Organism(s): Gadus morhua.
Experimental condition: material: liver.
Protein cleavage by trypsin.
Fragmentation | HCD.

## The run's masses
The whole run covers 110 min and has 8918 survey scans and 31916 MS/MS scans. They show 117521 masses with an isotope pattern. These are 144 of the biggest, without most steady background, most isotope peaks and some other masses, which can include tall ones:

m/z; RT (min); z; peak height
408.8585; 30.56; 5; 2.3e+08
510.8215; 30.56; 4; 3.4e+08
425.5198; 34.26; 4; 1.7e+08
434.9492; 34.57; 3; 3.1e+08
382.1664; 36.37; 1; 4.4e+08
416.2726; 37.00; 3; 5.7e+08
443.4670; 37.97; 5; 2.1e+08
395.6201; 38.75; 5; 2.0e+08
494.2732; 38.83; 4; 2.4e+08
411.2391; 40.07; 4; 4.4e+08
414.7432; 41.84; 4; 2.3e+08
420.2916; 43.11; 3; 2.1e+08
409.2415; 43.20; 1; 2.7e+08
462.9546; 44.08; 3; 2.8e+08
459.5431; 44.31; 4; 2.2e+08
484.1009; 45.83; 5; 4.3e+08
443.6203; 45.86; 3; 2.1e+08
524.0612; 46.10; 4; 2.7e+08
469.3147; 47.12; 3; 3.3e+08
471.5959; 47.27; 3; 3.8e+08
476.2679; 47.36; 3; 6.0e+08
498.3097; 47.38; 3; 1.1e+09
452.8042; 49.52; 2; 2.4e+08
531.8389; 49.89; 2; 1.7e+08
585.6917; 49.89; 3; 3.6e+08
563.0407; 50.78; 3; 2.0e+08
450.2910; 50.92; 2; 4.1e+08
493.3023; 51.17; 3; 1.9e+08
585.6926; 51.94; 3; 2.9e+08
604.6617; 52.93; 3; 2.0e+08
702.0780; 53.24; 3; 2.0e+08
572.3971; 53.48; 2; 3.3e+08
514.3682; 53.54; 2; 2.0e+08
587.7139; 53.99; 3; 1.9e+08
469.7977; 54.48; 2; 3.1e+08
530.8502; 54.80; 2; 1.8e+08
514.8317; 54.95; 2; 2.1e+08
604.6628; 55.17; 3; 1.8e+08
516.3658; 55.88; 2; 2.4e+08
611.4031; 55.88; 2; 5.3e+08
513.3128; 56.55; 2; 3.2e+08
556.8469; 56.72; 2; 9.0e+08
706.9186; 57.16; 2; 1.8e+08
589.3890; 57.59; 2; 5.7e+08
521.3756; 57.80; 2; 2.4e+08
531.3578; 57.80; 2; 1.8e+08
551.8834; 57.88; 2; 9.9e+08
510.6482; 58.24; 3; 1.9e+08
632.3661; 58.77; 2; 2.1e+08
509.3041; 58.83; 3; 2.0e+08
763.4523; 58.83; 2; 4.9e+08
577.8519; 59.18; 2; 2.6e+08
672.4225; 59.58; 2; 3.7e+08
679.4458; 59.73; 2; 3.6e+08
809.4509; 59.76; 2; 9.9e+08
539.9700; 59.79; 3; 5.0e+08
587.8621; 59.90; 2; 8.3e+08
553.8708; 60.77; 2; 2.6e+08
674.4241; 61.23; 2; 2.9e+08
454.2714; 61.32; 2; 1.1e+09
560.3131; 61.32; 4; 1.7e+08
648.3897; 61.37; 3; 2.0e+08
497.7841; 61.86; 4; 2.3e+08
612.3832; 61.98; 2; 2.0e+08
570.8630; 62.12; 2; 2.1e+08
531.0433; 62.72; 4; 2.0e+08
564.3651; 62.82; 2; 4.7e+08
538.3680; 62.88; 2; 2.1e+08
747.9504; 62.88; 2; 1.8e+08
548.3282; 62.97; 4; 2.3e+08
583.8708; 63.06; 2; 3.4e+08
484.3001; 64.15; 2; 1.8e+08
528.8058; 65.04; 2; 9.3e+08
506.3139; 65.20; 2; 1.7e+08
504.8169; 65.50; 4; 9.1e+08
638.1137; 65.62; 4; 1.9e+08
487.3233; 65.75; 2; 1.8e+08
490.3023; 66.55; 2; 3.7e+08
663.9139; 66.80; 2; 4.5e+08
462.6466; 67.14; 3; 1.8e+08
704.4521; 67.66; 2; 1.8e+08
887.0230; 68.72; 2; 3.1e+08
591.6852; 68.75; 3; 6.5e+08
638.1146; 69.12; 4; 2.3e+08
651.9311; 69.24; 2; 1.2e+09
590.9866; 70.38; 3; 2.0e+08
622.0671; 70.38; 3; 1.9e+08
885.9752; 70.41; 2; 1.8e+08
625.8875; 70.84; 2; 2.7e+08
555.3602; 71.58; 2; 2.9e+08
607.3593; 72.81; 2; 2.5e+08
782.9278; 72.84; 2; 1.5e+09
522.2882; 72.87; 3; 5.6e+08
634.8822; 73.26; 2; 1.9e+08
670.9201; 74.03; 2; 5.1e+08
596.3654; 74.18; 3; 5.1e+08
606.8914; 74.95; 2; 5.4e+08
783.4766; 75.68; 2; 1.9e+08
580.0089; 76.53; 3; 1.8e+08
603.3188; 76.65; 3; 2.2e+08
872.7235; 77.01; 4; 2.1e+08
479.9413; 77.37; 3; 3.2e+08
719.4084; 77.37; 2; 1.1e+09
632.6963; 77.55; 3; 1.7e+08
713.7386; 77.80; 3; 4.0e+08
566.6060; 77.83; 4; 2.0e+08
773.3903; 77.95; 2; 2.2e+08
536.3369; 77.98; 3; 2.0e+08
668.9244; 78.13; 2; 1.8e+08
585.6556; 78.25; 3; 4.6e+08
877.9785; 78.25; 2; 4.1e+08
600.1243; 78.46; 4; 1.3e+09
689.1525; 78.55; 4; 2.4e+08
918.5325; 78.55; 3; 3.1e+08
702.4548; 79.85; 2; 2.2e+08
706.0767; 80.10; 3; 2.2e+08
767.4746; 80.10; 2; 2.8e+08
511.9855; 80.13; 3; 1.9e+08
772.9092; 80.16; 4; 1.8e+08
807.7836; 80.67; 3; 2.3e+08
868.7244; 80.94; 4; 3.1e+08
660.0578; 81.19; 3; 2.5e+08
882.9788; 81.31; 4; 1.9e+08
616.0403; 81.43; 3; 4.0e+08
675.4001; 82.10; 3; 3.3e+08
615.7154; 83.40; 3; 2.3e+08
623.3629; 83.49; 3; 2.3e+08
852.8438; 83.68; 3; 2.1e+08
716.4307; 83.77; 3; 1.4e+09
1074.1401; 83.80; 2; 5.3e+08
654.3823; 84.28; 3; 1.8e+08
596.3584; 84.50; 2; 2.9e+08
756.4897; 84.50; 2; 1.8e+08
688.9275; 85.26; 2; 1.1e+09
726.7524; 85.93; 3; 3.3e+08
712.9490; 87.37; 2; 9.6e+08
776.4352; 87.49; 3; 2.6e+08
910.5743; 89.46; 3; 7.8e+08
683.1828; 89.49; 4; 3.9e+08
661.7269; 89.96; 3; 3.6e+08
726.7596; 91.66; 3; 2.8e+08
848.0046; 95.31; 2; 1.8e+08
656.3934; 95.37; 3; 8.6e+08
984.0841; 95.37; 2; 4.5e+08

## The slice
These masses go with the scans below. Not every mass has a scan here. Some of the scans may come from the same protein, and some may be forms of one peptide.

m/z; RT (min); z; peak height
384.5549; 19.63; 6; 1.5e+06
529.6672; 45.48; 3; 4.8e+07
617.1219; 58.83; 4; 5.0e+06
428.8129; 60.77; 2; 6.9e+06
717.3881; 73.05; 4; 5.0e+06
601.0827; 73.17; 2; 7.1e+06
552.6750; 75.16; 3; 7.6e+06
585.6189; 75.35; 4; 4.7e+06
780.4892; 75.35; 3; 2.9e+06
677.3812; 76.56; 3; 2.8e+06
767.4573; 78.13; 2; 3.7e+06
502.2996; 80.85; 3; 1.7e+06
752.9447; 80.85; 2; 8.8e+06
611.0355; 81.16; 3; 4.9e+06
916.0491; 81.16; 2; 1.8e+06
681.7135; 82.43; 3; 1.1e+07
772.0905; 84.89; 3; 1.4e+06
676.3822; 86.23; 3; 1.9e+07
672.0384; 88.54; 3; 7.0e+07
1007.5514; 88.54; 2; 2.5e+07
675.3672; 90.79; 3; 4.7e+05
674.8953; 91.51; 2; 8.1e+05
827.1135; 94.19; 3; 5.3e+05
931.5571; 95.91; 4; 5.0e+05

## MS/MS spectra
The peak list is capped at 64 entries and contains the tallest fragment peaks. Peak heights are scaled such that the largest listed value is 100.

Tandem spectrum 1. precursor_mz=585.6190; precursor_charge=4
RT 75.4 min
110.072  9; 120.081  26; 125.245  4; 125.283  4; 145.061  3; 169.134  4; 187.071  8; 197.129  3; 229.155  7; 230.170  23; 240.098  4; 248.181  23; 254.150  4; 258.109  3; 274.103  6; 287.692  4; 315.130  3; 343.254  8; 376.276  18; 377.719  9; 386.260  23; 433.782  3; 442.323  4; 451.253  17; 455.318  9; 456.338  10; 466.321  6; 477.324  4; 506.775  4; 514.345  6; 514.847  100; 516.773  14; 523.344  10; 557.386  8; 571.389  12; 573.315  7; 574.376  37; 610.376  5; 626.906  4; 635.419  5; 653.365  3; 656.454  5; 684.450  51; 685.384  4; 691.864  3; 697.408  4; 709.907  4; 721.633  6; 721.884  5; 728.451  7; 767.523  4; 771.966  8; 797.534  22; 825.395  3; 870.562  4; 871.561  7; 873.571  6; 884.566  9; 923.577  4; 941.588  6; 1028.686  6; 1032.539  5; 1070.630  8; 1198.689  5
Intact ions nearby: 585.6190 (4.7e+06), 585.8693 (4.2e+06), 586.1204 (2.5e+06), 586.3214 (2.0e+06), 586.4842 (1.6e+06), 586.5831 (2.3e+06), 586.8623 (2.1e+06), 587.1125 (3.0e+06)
Interpretation: [+229.1629]-LLEVLSGEQLPK[+229.1629]PTK[+229.1629]
Reliability: very strong
Next best: none close
Protein: Spectrin beta chain (A0A8C5BYG9)
Peaks accounted for: 145.061 internal-SG, 187.071 internal-GE, 230.170 tag ion, 240.098 internal-EQ-H2O, 258.109 internal-EQ, 274.103 internal-SGE, 287.692 y3(2+), 315.130 internal-GEQ, 343.254 b1, 376.276 y1, 455.318 internal-PK[+229.1629], 456.338 b2, 466.321 y4(2+), 477.324 y2, 514.847 y5(2+), 557.386 a3, 571.389 y6(2+), 574.376 y3, 626.906 y7-NH3(2+), 635.419 y7(2+), 656.454 a4, 684.450 b4, 728.451 y9(2+), 771.966 y10(2+), 797.534 b5, 884.566 b6, 923.577 b7-H2O, 941.588 b7, 1028.686 y5, 1070.630 b8, 1198.689 b9

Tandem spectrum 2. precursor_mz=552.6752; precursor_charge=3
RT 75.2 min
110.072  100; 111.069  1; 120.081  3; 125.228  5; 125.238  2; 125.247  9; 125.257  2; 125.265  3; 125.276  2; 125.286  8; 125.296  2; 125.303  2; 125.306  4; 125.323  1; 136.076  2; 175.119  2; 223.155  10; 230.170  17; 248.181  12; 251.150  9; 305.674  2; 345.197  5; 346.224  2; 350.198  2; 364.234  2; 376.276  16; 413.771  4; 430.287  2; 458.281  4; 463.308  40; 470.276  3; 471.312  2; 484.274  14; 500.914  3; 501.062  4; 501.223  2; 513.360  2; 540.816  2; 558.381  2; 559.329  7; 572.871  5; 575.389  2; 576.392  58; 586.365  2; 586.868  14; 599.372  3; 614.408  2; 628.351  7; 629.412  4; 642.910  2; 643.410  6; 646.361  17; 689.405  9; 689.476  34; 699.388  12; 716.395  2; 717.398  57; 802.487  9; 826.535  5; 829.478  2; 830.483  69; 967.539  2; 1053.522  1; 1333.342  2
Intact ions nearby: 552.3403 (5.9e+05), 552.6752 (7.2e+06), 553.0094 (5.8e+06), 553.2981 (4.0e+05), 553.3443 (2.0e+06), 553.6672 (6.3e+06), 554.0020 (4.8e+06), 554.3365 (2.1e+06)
Interpretation: [+229.1629]-DLTSALHLLSK[+229.1629]
Reliability: very strong
Next best: none close
Protein: Spectrin beta chain (A0A8C5BYG9)
Peaks accounted for: 110.072 H immonium, 223.155 y2-H2O(2+), 230.170 tag ion, 251.150 internal-LH, 345.197 b1, 364.234 internal-LHL, 376.276 y1, 413.771 y5(2+), 430.287 a2, 458.281 b2, 463.308 y2, 484.274 b7(2+), 540.816 b8(2+), 558.381 y3-H2O, 559.329 b3, 576.392 y3, 628.351 b4-H2O, 646.361 b4, 689.405 a5, 689.476 y4, 699.388 b5-H2O, 717.398 b5, 802.487 a6, 826.535 y5, 830.483 b6, 967.539 b7

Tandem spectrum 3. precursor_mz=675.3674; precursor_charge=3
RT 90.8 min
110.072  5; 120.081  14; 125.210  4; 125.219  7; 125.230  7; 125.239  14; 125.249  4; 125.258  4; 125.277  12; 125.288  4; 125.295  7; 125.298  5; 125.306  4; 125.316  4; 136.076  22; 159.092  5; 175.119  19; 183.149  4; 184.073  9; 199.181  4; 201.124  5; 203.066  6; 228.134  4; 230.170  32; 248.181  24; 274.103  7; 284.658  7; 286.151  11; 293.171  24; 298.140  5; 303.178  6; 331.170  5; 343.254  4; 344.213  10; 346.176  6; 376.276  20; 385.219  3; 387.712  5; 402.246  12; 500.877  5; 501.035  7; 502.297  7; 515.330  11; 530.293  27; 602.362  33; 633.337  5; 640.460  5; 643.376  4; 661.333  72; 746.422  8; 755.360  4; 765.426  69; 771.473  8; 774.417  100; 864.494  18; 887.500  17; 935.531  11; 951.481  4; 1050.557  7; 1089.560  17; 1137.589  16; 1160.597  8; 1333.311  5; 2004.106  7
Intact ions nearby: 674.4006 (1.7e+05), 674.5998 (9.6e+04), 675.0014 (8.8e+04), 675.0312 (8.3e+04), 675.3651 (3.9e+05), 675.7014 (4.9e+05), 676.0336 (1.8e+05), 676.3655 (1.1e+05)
Interpretation: [+229.1629]-NWMLISDAVYSLVQR
Reliability: very strong
Next best: none close
Protein: Niban apoptosis regulator 2b (A0A8C5D4D2)
Peaks accounted for: 136.076 Y immonium, 159.092 W immonium, 175.119 y1, 201.124 internal-IS, 203.066 internal-SD, 228.134 internal-VQ, 230.170 tag ion, 274.103 internal-SDA, 286.151 y2-NH3, 293.171 y5-NH3(2+), 303.178 y2, 344.213 b1, 385.219 y3-NH3, 402.246 y3, 502.297 a2, 515.330 y4, 530.293 b2, 602.362 y5, 633.337 a3, 661.333 b3, 746.422 a4, 765.426 y6, 774.417 b4, 864.494 y7, 887.500 b5, 935.531 y8, 1050.557 y9, 1089.560 b7, 1137.589 y10, 1160.597 b8

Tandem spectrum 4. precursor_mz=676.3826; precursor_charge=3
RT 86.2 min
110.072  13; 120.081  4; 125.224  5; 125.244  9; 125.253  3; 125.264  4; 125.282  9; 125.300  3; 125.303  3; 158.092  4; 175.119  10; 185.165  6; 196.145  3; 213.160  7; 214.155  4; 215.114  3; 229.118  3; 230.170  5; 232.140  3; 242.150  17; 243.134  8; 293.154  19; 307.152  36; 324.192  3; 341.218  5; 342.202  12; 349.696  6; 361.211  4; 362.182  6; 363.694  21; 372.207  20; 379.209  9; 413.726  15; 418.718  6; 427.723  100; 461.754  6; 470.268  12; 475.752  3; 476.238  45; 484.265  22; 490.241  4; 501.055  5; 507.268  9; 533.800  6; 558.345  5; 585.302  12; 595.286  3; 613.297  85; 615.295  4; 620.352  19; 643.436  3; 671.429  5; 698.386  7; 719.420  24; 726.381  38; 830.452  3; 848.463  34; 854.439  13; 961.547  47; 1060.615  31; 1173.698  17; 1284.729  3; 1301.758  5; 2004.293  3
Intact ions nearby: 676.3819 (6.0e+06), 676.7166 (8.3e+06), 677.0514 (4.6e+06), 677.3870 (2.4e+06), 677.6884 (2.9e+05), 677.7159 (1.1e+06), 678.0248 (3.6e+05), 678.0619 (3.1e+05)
Interpretation: [+229.1629]-MDHLQIVLEVLQFGR
Reliability: very strong
Next best: none close
Protein: Spectrin beta chain (A0A8C5BYG9)
Peaks accounted for: 110.072 H immonium, 120.081 F immonium, 158.092 y1-NH3, 175.119 y1, 185.165 internal-IV-CO, 213.160 internal-IV, 214.155 internal-LQ-CO, 215.114 y2-NH3, 229.118 internal-EV, 230.170 tag ion, 232.140 y2, 242.150 internal-LQ, 243.134 internal-LE, 307.152 b3(2+), 324.192 internal-VLE-H2O, 341.218 internal-QIV, 342.202 internal-VLE, 361.211 b1, 362.182 y3-NH3, 363.694 b4(2+), 379.209 y3, 418.718 b5-H2O(2+), 427.723 b5(2+), 475.752 b6-NH3(2+), 476.238 b2, 484.265 b6(2+), 490.241 y4-NH3, 507.268 y4, 533.800 b7(2+), 585.302 a3, 595.286 b3-H2O, 613.297 b3, 620.352 y5, 698.386 a4, 719.420 y6, 726.381 b4, 830.452 y7-H2O, 848.463 y7, 854.439 b5, 961.547 y8, 1060.615 y9, 1173.698 y10, 1284.729 y11-NH3, 1301.758 y11

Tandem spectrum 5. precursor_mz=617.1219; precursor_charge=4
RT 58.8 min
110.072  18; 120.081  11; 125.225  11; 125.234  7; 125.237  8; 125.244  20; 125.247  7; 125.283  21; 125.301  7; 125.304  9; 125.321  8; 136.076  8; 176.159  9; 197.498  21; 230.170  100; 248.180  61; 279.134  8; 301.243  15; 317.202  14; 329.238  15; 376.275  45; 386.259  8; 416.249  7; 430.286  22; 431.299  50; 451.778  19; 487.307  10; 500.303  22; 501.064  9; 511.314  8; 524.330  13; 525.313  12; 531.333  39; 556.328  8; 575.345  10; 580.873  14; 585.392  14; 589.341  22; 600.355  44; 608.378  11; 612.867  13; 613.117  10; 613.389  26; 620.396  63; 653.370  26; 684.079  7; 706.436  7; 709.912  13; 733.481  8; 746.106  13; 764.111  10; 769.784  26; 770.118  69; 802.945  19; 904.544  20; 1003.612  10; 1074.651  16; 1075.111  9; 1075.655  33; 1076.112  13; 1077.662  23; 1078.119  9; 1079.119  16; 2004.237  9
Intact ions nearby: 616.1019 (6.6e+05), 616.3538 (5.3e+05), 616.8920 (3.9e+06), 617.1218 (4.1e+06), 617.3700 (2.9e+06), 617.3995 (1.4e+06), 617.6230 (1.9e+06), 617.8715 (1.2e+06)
Interpretation: [+229.1629]-WK[+229.1629]EFQQLADQK[+229.1629]K[+229.1629]
Reliability: very strong
Next best: none close
Protein: Spectrin beta chain (A0A8C5BYG9)
Peaks accounted for: 120.081 F immonium, 230.170 tag ion, 376.275 y1, 416.249 b1, 431.299 y3(2+), 451.778 b3(2+), 524.330 y5(2+), 525.313 b4(2+), 580.873 y6(2+), 589.341 b5(2+), 612.867 precursor-NH3(4+), 613.117 precursor-NH3(4+)+i, 653.370 b6(2+), 684.079 y11(3+), 709.912 b7(2+), 802.945 b9(2+)

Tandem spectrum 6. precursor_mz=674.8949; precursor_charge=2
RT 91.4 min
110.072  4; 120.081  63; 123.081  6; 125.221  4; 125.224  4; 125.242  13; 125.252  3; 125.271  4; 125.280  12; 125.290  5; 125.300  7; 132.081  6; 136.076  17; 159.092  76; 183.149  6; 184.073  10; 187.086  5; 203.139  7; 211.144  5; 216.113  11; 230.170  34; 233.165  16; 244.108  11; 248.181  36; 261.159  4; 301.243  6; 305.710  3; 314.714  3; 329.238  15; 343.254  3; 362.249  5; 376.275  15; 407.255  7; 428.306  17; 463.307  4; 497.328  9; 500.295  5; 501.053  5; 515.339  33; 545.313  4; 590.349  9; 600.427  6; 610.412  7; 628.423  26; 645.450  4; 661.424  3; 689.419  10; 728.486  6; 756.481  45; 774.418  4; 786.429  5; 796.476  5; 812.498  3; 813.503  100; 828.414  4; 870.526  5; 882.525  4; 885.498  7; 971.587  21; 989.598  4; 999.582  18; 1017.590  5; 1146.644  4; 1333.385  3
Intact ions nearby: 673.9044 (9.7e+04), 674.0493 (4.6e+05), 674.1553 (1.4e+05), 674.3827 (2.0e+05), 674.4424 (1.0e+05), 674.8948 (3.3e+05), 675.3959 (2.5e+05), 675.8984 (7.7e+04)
Interpretation: [+229.1629]-VVSLQGWFIA
Reliability: very strong
Next best: none close
Protein: ATP synthase F(0) complex subunit a (mt-atp6, P55778)
Peaks accounted for: 120.081 F immonium, 159.092 W immonium, 203.139 y2, 216.113 internal-GW-CO, 230.170 tag ion, 233.165 internal-FI-CO, 244.108 internal-GW, 261.159 internal-FI, 301.243 a1, 329.238 b1, 428.306 b2, 497.328 b3-H2O, 515.339 b3, 600.427 a4, 610.412 b4-H2O, 628.423 b4, 728.486 a5, 756.481 b5, 796.476 b6-NH3, 813.503 b6, 971.587 a7, 999.582 b7, 1146.644 b8

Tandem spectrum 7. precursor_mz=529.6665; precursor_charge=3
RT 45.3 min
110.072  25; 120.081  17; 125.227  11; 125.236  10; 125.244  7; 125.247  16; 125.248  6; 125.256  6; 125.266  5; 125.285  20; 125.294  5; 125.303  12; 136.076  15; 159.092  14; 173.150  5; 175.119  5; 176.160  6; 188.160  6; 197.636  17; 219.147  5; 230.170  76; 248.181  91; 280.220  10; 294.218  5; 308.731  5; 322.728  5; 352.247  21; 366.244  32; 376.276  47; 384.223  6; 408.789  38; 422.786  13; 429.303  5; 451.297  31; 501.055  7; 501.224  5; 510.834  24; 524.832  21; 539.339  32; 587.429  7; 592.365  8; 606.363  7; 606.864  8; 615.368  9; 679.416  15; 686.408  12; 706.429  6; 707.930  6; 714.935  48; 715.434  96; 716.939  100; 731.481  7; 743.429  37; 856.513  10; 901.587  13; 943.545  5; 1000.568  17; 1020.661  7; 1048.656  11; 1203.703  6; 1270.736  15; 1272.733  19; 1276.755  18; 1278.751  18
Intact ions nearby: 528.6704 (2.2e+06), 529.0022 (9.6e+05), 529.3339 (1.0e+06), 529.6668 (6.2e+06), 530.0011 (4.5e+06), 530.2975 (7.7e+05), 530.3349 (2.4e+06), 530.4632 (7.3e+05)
Interpretation: [+229.1629]-K[+229.1629]GSLGFYK[+229.1629]
Reliability: very strong
Next best: none close
Protein: Spectrin beta chain (A0A8C5BYG9)
Peaks accounted for: 120.081 F immonium, 136.076 Y immonium, 230.170 tag ion, 294.218 b1(2+), 322.728 b2(2+), 366.244 b3(2+), 376.276 y1, 422.786 b4(2+), 451.297 b5(2+), 524.832 b6(2+), 539.339 y2, 587.429 b1, 606.363 b7(2+), 606.864 b7(2+)+i, 686.408 y3, 731.481 b3, 743.429 y4, 856.513 y5, 901.587 b5, 943.545 y6, 1000.568 y7, 1020.661 a6, 1048.656 b6

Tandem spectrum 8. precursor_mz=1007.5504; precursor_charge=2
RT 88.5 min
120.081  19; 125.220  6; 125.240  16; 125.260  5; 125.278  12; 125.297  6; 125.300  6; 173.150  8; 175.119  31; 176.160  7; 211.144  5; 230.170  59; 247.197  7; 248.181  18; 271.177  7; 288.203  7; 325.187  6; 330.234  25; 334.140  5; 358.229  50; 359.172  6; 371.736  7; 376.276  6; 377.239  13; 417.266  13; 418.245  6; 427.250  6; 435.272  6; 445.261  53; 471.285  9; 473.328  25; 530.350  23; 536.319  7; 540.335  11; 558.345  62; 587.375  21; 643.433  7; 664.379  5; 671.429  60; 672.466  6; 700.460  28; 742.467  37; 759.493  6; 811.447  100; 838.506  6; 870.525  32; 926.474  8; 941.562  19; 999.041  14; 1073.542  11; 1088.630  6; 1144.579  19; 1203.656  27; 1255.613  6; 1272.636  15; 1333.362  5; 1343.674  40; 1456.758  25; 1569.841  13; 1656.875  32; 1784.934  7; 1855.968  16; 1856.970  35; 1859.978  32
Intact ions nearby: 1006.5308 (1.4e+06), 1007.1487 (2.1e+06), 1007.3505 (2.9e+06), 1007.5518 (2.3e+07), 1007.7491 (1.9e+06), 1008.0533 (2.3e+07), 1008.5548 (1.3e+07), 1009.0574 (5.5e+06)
Interpretation: [+229.1629]-QSLLAQAFDFQTFLR
Reliability: very strong
Next best: none close
Protein: Spectrin beta chain (A0A8C5BYG9)
Peaks accounted for: 120.081 F immonium, 175.119 y1, 230.170 tag ion, 271.177 y2-NH3, 288.203 y2, 330.234 a1, 334.140 internal-AFD, 358.229 b1, 417.266 a2, 418.245 y3-NH3, 427.250 b2-H2O, 435.272 y3, 445.261 b2, 530.350 a3, 536.319 y4, 540.335 b3-H2O, 558.345 b3, 643.433 a4, 664.379 y5, 671.429 b4, 742.467 b5, 811.447 y6, 870.525 b6, 926.474 y7, 941.562 b7, 999.041 precursor-NH3(2+), 1073.542 y8, 1088.630 b8, 1144.579 y9, 1203.656 b9, 1255.613 y10-NH3, 1272.636 y10, 1343.674 y11, 1456.758 y12, 1569.841 y13, 1656.875 y14

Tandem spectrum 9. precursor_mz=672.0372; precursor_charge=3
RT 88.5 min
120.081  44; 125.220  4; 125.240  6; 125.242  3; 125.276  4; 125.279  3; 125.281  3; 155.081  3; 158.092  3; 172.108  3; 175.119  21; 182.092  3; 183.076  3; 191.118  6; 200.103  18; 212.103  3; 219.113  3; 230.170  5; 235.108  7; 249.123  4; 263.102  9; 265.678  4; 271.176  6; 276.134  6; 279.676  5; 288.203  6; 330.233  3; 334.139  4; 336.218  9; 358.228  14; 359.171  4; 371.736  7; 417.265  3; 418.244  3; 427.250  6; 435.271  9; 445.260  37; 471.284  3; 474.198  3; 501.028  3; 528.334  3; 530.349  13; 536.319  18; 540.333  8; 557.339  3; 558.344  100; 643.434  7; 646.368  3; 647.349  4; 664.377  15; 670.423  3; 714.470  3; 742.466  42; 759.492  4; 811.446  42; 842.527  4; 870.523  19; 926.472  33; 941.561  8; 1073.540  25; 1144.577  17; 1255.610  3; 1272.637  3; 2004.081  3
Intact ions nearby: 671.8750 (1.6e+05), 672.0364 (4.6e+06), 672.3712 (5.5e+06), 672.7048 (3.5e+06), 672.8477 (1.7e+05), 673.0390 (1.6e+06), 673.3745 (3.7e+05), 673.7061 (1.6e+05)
The same neutral mass as scan 8, at another charge and at about the same time. The peaks in common include scan 8's y3, y4, y5, y6, y7, y8, y9 and y10.
Interpretation: [+229.1629]-QSLLAQAFDFQTFLR
Reliability: very strong
Next best: none close
Protein: Spectrin beta chain (A0A8C5BYG9)
Peaks accounted for: 120.081 F immonium, 158.092 y1-NH3, 172.108 internal-AQ-CO, 175.119 y1, 191.118 internal-AF-CO, 200.103 internal-AQ, 219.113 internal-AF, 230.170 tag ion, 235.108 internal-FD-CO, 249.123 internal-TF, 263.102 internal-FD, 271.176 y2-NH3, 276.134 internal-FQ, 288.203 y2, 330.233 a1, 334.139 internal-AFD, 358.228 b1, 417.265 a2, 418.244 y3-NH3, 427.250 b2-H2O, 435.271 y3, 445.260 b2, 530.349 a3, 536.319 y4, 540.333 b3-H2O, 558.344 b3, 646.368 y5-H2O, 647.349 y5-NH3, 664.377 y5, 714.470 a5, 742.466 b5, 811.446 y6, 842.527 a6, 870.523 b6, 926.472 y7, 941.561 b7, 1073.540 y8, 1144.577 y9, 1255.610 y10-NH3, 1272.637 y10

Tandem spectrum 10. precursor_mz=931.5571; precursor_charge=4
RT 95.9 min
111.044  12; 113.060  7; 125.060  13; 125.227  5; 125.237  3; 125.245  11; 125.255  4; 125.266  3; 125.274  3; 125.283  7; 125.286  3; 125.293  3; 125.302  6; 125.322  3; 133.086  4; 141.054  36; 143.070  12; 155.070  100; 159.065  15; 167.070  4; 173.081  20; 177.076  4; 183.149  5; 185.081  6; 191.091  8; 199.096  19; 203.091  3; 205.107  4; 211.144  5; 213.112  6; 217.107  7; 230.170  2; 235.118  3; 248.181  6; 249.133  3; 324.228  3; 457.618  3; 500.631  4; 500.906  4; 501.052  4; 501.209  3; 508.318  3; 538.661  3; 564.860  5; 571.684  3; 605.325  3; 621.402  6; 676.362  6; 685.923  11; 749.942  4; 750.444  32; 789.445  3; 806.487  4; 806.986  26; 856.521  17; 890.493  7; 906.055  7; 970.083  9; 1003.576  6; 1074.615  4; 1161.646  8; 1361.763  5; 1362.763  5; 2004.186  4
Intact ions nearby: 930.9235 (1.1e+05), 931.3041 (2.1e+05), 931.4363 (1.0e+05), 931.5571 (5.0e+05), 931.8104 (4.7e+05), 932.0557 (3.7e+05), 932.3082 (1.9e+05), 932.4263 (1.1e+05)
Interpretation: [+229.1629]-K[+229.1629]GGISNILEELVVQPLLVSISALTLATETVR picked at isotope +1
Reliability: very strong
Next best: none close
Protein: T-complex protein 1 subunit delta (cct4, A0A8C4Z1J0)
Peaks accounted for: 230.170 tag ion, 324.228 internal-PLL, 508.318 b6(2+), 564.860 b7(2+), 605.325 y5, 621.402 b8(2+), 676.362 y6, 685.923 b9(2+), 750.444 b10(2+), 789.445 y7, 806.986 b11(2+), 856.521 b12(2+), 890.493 y8, 906.055 b13(2+), 970.083 b14(2+), 1003.576 y9, 1074.615 y10, 1161.646 y11, 1361.763 y13, 1362.763 y13+i

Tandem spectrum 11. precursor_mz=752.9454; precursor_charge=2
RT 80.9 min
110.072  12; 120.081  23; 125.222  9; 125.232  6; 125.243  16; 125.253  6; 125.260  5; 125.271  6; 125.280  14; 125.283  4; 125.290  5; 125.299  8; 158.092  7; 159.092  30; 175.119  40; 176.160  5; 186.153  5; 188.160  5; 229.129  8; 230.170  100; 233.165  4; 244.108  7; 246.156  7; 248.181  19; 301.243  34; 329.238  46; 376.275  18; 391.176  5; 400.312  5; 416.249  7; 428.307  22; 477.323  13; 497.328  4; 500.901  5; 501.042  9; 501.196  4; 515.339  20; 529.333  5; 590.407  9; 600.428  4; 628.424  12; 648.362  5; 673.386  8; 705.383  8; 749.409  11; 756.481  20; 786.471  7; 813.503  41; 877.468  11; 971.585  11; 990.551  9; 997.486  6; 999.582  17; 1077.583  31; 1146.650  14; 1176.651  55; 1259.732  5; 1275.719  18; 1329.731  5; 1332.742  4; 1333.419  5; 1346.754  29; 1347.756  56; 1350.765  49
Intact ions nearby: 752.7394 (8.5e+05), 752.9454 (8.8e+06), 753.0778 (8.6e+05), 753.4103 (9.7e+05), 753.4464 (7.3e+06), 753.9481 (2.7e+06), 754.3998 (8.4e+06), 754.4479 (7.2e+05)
Compared with scan 6, this peptide measures about 156.10 Da heavier. Recurring here: scan 6's b1, b2, b3, b4, b5, b6, b7 and b8.
Interpretation: [+229.1629]-VVSLQGWFIAR
Reliability: very strong
Next best: none close
Protein: ATP synthase F(0) complex subunit a (mt-atp6, P55778)
Peaks accounted for: 120.081 F immonium, 158.092 y1-NH3, 159.092 W immonium, 175.119 y1, 229.129 y2-NH3, 230.170 tag ion, 244.108 internal-GW, 246.156 y2, 301.243 a1, 329.238 b1, 391.176 internal-GWF, 400.312 a2, 428.307 b2, 497.328 b3-H2O, 515.339 b3, 600.428 a4, 628.424 b4, 749.409 y6, 756.481 b5, 813.503 b6, 877.468 y7, 971.585 a7, 990.551 y8, 999.582 b7, 1077.583 y9, 1146.650 b8, 1176.651 y10, 1259.732 b9

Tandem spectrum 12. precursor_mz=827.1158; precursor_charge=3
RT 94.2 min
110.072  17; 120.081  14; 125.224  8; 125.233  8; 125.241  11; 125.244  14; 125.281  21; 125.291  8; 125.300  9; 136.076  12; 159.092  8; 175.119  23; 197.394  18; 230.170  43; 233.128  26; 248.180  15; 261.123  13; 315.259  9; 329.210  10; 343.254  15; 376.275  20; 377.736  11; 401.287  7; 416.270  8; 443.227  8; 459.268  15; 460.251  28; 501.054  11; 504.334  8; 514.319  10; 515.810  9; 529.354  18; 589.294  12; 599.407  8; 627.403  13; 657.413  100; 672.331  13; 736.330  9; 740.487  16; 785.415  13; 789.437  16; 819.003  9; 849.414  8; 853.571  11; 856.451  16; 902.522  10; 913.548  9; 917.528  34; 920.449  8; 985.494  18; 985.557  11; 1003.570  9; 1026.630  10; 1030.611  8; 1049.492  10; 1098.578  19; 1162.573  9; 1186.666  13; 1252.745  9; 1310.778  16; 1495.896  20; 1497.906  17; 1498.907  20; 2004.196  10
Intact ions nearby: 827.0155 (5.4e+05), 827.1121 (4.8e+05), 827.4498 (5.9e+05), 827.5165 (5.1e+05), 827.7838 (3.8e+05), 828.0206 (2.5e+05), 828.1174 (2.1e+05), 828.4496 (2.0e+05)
Interpretation: [+229.1629]-VSIQPYISSILEALM[+15.9949]EPTSR
Reliability: very strong
Next best: none close
Protein: Niban apoptosis regulator 2b (A0A8C5D4D2)
Peaks accounted for: 136.076 Y immonium, 175.119 y1, 230.170 tag ion, 416.270 b2, 443.227 y4-NH3, 460.251 y4, 529.354 b3, 589.294 y5, 657.413 b4, 672.331 y6-CH4SO, 736.330 y6, 785.415 y7-CH4SO, 849.414 y7, 856.451 y8-CH4SO, 917.528 b6, 920.449 y8, 985.494 y9-CH4SO, 1030.611 b7, 1049.492 y9, 1098.578 y10-CH4SO, 1162.573 y10, 1186.666 b9-H2O

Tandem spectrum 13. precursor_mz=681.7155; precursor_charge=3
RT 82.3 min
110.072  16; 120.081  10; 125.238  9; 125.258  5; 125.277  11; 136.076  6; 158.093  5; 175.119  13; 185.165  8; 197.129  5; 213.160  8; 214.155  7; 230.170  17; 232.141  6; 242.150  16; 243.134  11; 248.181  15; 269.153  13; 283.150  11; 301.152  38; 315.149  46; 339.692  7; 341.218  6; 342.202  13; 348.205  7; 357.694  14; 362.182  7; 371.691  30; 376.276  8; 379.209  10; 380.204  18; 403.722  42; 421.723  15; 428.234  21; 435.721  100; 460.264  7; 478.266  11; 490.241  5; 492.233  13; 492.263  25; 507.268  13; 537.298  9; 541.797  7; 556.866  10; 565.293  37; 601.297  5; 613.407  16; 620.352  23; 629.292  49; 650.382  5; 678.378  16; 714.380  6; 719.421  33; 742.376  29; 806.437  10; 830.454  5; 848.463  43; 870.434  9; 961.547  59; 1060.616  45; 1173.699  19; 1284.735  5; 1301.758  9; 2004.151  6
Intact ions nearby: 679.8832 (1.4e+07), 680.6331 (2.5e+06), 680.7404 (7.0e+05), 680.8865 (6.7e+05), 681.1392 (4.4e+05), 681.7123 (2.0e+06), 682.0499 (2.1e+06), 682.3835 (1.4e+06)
Against scan 4, this peptide measures about 16.00 Da heavier. Shared peaks include scan 4's y4, y5, y6, y7, y8, y9, y10 and y11. Moved by the same mass, divided by the ion's charge: that scan's b2 to 492.233, b3 to 629.292, b3(2+) to 315.149, b4 to 742.376, b4(2+) to 371.691.
Interpretation: [+229.1629]-M[+15.9949]DHLQIVLEVLQFGR
Reliability: very strong
Next best: none close
Protein: Spectrin beta chain (A0A8C5BYG9)
Peaks accounted for: 110.072 H immonium, 120.081 F immonium, 158.093 y1-NH3, 175.119 y1, 185.165 internal-IV-CO, 213.160 internal-IV, 214.155 internal-LQ-CO, 230.170 tag ion, 232.141 y2, 242.150 internal-LQ, 243.134 internal-LE, 315.149 b3(2+), 341.218 internal-QIV, 342.202 internal-VLE, 362.182 y3-NH3, 371.691 b4(2+), 379.209 y3, 428.234 b2-CH4SO, 435.721 b5(2+), 490.241 y4-NH3, 492.233 b2, 492.263 b6(2+), 507.268 y4, 541.797 b7(2+), 565.293 b3-CH4SO, 601.297 a3, 620.352 y5, 629.292 b3, 678.378 b4-CH4SO, 714.380 a4, 719.421 y6, 742.376 b4, 806.437 b5-CH4SO, 830.454 y7-H2O, 848.463 y7, 870.434 b5, 961.547 y8, 1060.616 y9, 1173.699 y10, 1284.735 y11-NH3, 1301.758 y11

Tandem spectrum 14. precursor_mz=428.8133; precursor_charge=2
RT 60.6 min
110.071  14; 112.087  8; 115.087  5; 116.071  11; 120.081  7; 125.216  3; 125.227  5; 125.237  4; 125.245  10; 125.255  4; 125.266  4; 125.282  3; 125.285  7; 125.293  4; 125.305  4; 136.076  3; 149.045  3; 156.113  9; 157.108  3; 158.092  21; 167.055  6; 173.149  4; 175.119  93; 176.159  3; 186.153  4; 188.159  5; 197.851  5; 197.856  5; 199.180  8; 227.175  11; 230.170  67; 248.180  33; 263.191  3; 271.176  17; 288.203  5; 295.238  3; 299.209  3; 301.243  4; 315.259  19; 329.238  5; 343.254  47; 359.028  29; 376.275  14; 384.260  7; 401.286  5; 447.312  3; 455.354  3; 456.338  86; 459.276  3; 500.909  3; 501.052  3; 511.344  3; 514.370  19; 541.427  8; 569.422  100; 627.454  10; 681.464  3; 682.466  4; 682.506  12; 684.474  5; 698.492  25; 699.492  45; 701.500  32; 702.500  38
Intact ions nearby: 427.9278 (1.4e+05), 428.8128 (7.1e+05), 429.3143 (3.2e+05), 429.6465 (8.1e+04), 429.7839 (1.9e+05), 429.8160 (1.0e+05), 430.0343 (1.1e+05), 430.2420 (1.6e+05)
Interpretation: no confident match

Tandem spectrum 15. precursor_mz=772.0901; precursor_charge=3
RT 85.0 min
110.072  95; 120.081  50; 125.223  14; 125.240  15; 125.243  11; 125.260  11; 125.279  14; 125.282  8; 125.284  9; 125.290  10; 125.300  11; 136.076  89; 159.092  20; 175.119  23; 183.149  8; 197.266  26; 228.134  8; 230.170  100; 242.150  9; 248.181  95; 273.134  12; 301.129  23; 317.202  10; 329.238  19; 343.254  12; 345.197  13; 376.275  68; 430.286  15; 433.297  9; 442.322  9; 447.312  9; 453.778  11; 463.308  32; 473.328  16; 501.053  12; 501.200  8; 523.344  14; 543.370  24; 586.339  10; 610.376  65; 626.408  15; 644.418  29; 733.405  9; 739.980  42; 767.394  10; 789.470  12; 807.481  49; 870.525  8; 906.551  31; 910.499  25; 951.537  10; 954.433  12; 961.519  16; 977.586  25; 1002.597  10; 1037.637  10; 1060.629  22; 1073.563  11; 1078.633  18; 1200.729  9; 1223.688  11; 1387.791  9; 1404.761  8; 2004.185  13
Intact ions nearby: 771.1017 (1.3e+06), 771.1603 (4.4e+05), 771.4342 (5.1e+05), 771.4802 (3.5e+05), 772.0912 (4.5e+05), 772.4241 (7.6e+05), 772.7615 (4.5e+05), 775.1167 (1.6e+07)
Interpretation: [+229.1629]-SIITYVATYYHYFSK[+229.1629]
Reliability: very strong
Next best: none close
Protein: Spectrin beta chain (A0A8C5BYG9)
Peaks accounted for: 110.072 H immonium, 120.081 F immonium, 136.076 Y immonium, 230.170 tag ion, 273.134 internal-YH-CO, 301.129 internal-YH, 317.202 b1, 376.275 y1, 430.286 b2, 463.308 y2, 543.370 b3, 610.376 y3, 626.408 b4-H2O, 644.418 b4, 789.470 b5-H2O, 807.481 b5, 906.551 b6, 910.499 y5, 977.586 b7, 1060.629 b8-H2O, 1073.563 y6, 1078.633 b8, 1223.688 b9-H2O, 1404.761 b10

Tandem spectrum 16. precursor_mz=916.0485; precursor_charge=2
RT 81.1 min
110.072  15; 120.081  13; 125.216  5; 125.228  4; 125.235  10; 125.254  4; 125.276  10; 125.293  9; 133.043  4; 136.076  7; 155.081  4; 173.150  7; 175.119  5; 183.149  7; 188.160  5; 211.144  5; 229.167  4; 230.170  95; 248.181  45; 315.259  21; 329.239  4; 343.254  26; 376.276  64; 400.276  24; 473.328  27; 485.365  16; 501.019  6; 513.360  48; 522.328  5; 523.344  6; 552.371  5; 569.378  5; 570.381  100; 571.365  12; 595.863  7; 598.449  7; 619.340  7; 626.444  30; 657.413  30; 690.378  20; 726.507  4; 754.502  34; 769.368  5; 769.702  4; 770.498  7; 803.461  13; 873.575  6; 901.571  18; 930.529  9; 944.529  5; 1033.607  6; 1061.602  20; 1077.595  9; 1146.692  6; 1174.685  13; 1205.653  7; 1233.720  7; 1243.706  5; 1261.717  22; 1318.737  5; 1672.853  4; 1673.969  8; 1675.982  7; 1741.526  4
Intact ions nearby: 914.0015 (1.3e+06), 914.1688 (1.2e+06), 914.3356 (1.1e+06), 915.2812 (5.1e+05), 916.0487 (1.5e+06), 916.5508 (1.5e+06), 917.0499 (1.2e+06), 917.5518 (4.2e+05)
Interpretation: [+229.1629]-IGLIQFC[+57.0215]LSPPK[+229.1629]
Reliability: very strong
Next best: none close
Protein: T-complex protein 1 subunit delta (cct4, A0A8C4Z1J0)
Peaks accounted for: 120.081 F immonium, 133.043 C(cam) immonium, 230.170 tag ion, 315.259 a1, 343.254 b1, 376.276 y1, 400.276 b2, 473.328 y2, 485.365 a3, 513.360 b3, 552.371 y3-H2O, 570.381 y3, 598.449 a4, 626.444 b4, 657.413 y4, 726.507 a5, 754.502 b5, 770.498 y5, 873.575 a6, 901.571 b6, 930.529 y6, 1033.607 a7, 1061.602 b7, 1077.595 y7, 1146.692 a8, 1174.685 b8, 1205.653 y8, 1233.720 a9, 1243.706 b9-H2O, 1261.717 b9, 1318.737 y9

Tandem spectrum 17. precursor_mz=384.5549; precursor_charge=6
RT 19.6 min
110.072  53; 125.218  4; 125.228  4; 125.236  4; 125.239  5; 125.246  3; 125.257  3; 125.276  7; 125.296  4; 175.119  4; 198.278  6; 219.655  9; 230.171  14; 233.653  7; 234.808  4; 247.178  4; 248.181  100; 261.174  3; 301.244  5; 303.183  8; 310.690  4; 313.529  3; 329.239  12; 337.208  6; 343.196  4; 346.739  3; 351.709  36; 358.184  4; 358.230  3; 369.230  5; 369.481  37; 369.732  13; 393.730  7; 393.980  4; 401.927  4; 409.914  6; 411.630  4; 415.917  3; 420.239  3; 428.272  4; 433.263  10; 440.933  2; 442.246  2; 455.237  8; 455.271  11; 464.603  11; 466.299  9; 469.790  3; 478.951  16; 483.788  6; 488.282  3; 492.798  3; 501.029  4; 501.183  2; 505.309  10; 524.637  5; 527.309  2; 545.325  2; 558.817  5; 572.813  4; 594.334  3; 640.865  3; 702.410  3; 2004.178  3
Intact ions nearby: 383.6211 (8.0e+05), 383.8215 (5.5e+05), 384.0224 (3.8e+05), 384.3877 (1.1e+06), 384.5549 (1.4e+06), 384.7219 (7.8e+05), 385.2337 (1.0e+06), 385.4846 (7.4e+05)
Interpretation: unidentified

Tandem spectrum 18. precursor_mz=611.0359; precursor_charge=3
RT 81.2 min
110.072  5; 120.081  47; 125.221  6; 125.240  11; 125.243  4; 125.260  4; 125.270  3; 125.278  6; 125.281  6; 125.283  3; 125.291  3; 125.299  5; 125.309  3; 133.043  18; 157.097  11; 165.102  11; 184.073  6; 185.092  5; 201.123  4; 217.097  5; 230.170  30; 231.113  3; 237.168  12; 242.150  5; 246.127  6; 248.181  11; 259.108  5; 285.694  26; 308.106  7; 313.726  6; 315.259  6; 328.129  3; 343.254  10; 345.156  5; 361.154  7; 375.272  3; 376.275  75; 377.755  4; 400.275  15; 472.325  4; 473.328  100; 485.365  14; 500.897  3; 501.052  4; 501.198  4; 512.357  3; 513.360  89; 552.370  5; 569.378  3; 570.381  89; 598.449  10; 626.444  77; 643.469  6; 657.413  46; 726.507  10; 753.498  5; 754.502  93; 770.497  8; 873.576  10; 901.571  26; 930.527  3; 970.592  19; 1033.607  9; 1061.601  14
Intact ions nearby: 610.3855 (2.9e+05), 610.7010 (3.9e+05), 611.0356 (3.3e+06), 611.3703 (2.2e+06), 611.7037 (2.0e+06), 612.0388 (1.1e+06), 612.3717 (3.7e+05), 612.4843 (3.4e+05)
The same neutral mass as scan 16, in a different charge state and at about the same time. Recurring here: that scan's b6, b7, y1, y2, y3, y4, y5 and y6.
Interpretation: [+229.1629]-IGLIQFC[+57.0215]LSPPK[+229.1629]
Reliability: very strong
Next best: none close
Protein: T-complex protein 1 subunit delta (cct4, A0A8C4Z1J0)
Peaks accounted for: 120.081 F immonium, 133.043 C(cam) immonium, 157.097 internal-SP-CO, 185.092 internal-SP, 201.123 internal-LS, 230.170 tag ion, 237.168 y2(2+), 242.150 internal-IQ, 285.694 y3(2+), 308.106 internal-FC[+57.0215], 315.259 a1, 343.254 b1, 361.154 internal-C[+57.0215]LS, 376.275 y1, 400.275 b2, 473.328 y2, 485.365 a3, 513.360 b3, 552.370 y3-H2O, 570.381 y3, 598.449 a4, 626.444 b4, 657.413 y4, 726.507 a5, 754.502 b5, 770.497 y5, 873.576 a6, 901.571 b6, 930.527 y6, 1033.607 a7, 1061.601 b7

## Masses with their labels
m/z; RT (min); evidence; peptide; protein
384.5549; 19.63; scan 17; not assigned; -
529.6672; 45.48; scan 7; [+229.1629]-K[+229.1629]GSLGFYK[+229.1629]; Spectrin beta chain (A0A8C5BYG9)
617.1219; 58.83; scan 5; [+229.1629]-WK[+229.1629]EFQQLADQK[+229.1629]K[+229.1629]; Spectrin beta chain (A0A8C5BYG9)
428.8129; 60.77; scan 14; not assigned; -
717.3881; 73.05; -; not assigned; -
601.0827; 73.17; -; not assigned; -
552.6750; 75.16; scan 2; [+229.1629]-DLTSALHLLSK[+229.1629]; Spectrin beta chain (A0A8C5BYG9)
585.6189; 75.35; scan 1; [+229.1629]-LLEVLSGEQLPK[+229.1629]PTK[+229.1629]; Spectrin beta chain (A0A8C5BYG9)
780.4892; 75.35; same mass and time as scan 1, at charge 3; [+229.1629]-LLEVLSGEQLPK[+229.1629]PTK[+229.1629]; Spectrin beta chain (A0A8C5BYG9)
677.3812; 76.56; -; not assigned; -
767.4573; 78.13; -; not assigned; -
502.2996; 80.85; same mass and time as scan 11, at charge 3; [+229.1629]-VVSLQGWFIAR; mt-atp6
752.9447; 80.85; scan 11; [+229.1629]-VVSLQGWFIAR; mt-atp6
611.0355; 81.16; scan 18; [+229.1629]-IGLIQFC[+57.0215]LSPPK[+229.1629]; cct4
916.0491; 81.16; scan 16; [+229.1629]-IGLIQFC[+57.0215]LSPPK[+229.1629]; cct4
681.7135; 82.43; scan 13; [+229.1629]-M[+15.9949]DHLQIVLEVLQFGR; Spectrin beta chain (A0A8C5BYG9)
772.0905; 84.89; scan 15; [+229.1629]-SIITYVATYYHYFSK[+229.1629]; Spectrin beta chain (A0A8C5BYG9)
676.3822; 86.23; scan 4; [+229.1629]-MDHLQIVLEVLQFGR; Spectrin beta chain (A0A8C5BYG9)
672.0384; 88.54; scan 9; [+229.1629]-QSLLAQAFDFQTFLR; Spectrin beta chain (A0A8C5BYG9)
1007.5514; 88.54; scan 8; [+229.1629]-QSLLAQAFDFQTFLR; Spectrin beta chain (A0A8C5BYG9)
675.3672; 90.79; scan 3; [+229.1629]-NWMLISDAVYSLVQR; Niban apoptosis regulator 2b (A0A8C5D4D2)
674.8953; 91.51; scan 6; [+229.1629]-VVSLQGWFIA; mt-atp6
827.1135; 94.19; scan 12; [+229.1629]-VSIQPYISSILEALM[+15.9949]EPTSR; Niban apoptosis regulator 2b (A0A8C5D4D2)
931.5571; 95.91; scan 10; [+229.1629]-K[+229.1629]GGISNILEELVVQPLLVSISALTLATETVR picked at isotope +1; cct4

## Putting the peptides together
- Scans 1, 2, 4, 5, 7, 8, 9, 13 and 15: 7 peptides of Spectrin beta chain (A0A8C5BYG9). These scans cover residues 94-108, 268-282, 674-684, 939-950, 1164-1178, 2011-2025 and 2235-2242 of its 2374 residues.
- Scans 3 and 12: 2 peptides of Niban apoptosis regulator 2b (A0A8C5D4D2). These scans cover residues 254-268 and 324-343 of its 804 residues.
- Scans 6 and 11: 2 peptides of ATP synthase F(0) complex subunit a (mt-atp6, P55778). These scans cover residues 43-53 of its 227 residues.
- Scans 10, 16 and 18: 2 peptides of T-complex protein 1 subunit delta (cct4, A0A8C4Z1J0). These scans cover residues 246-257 and 497-527 of its 539 residues.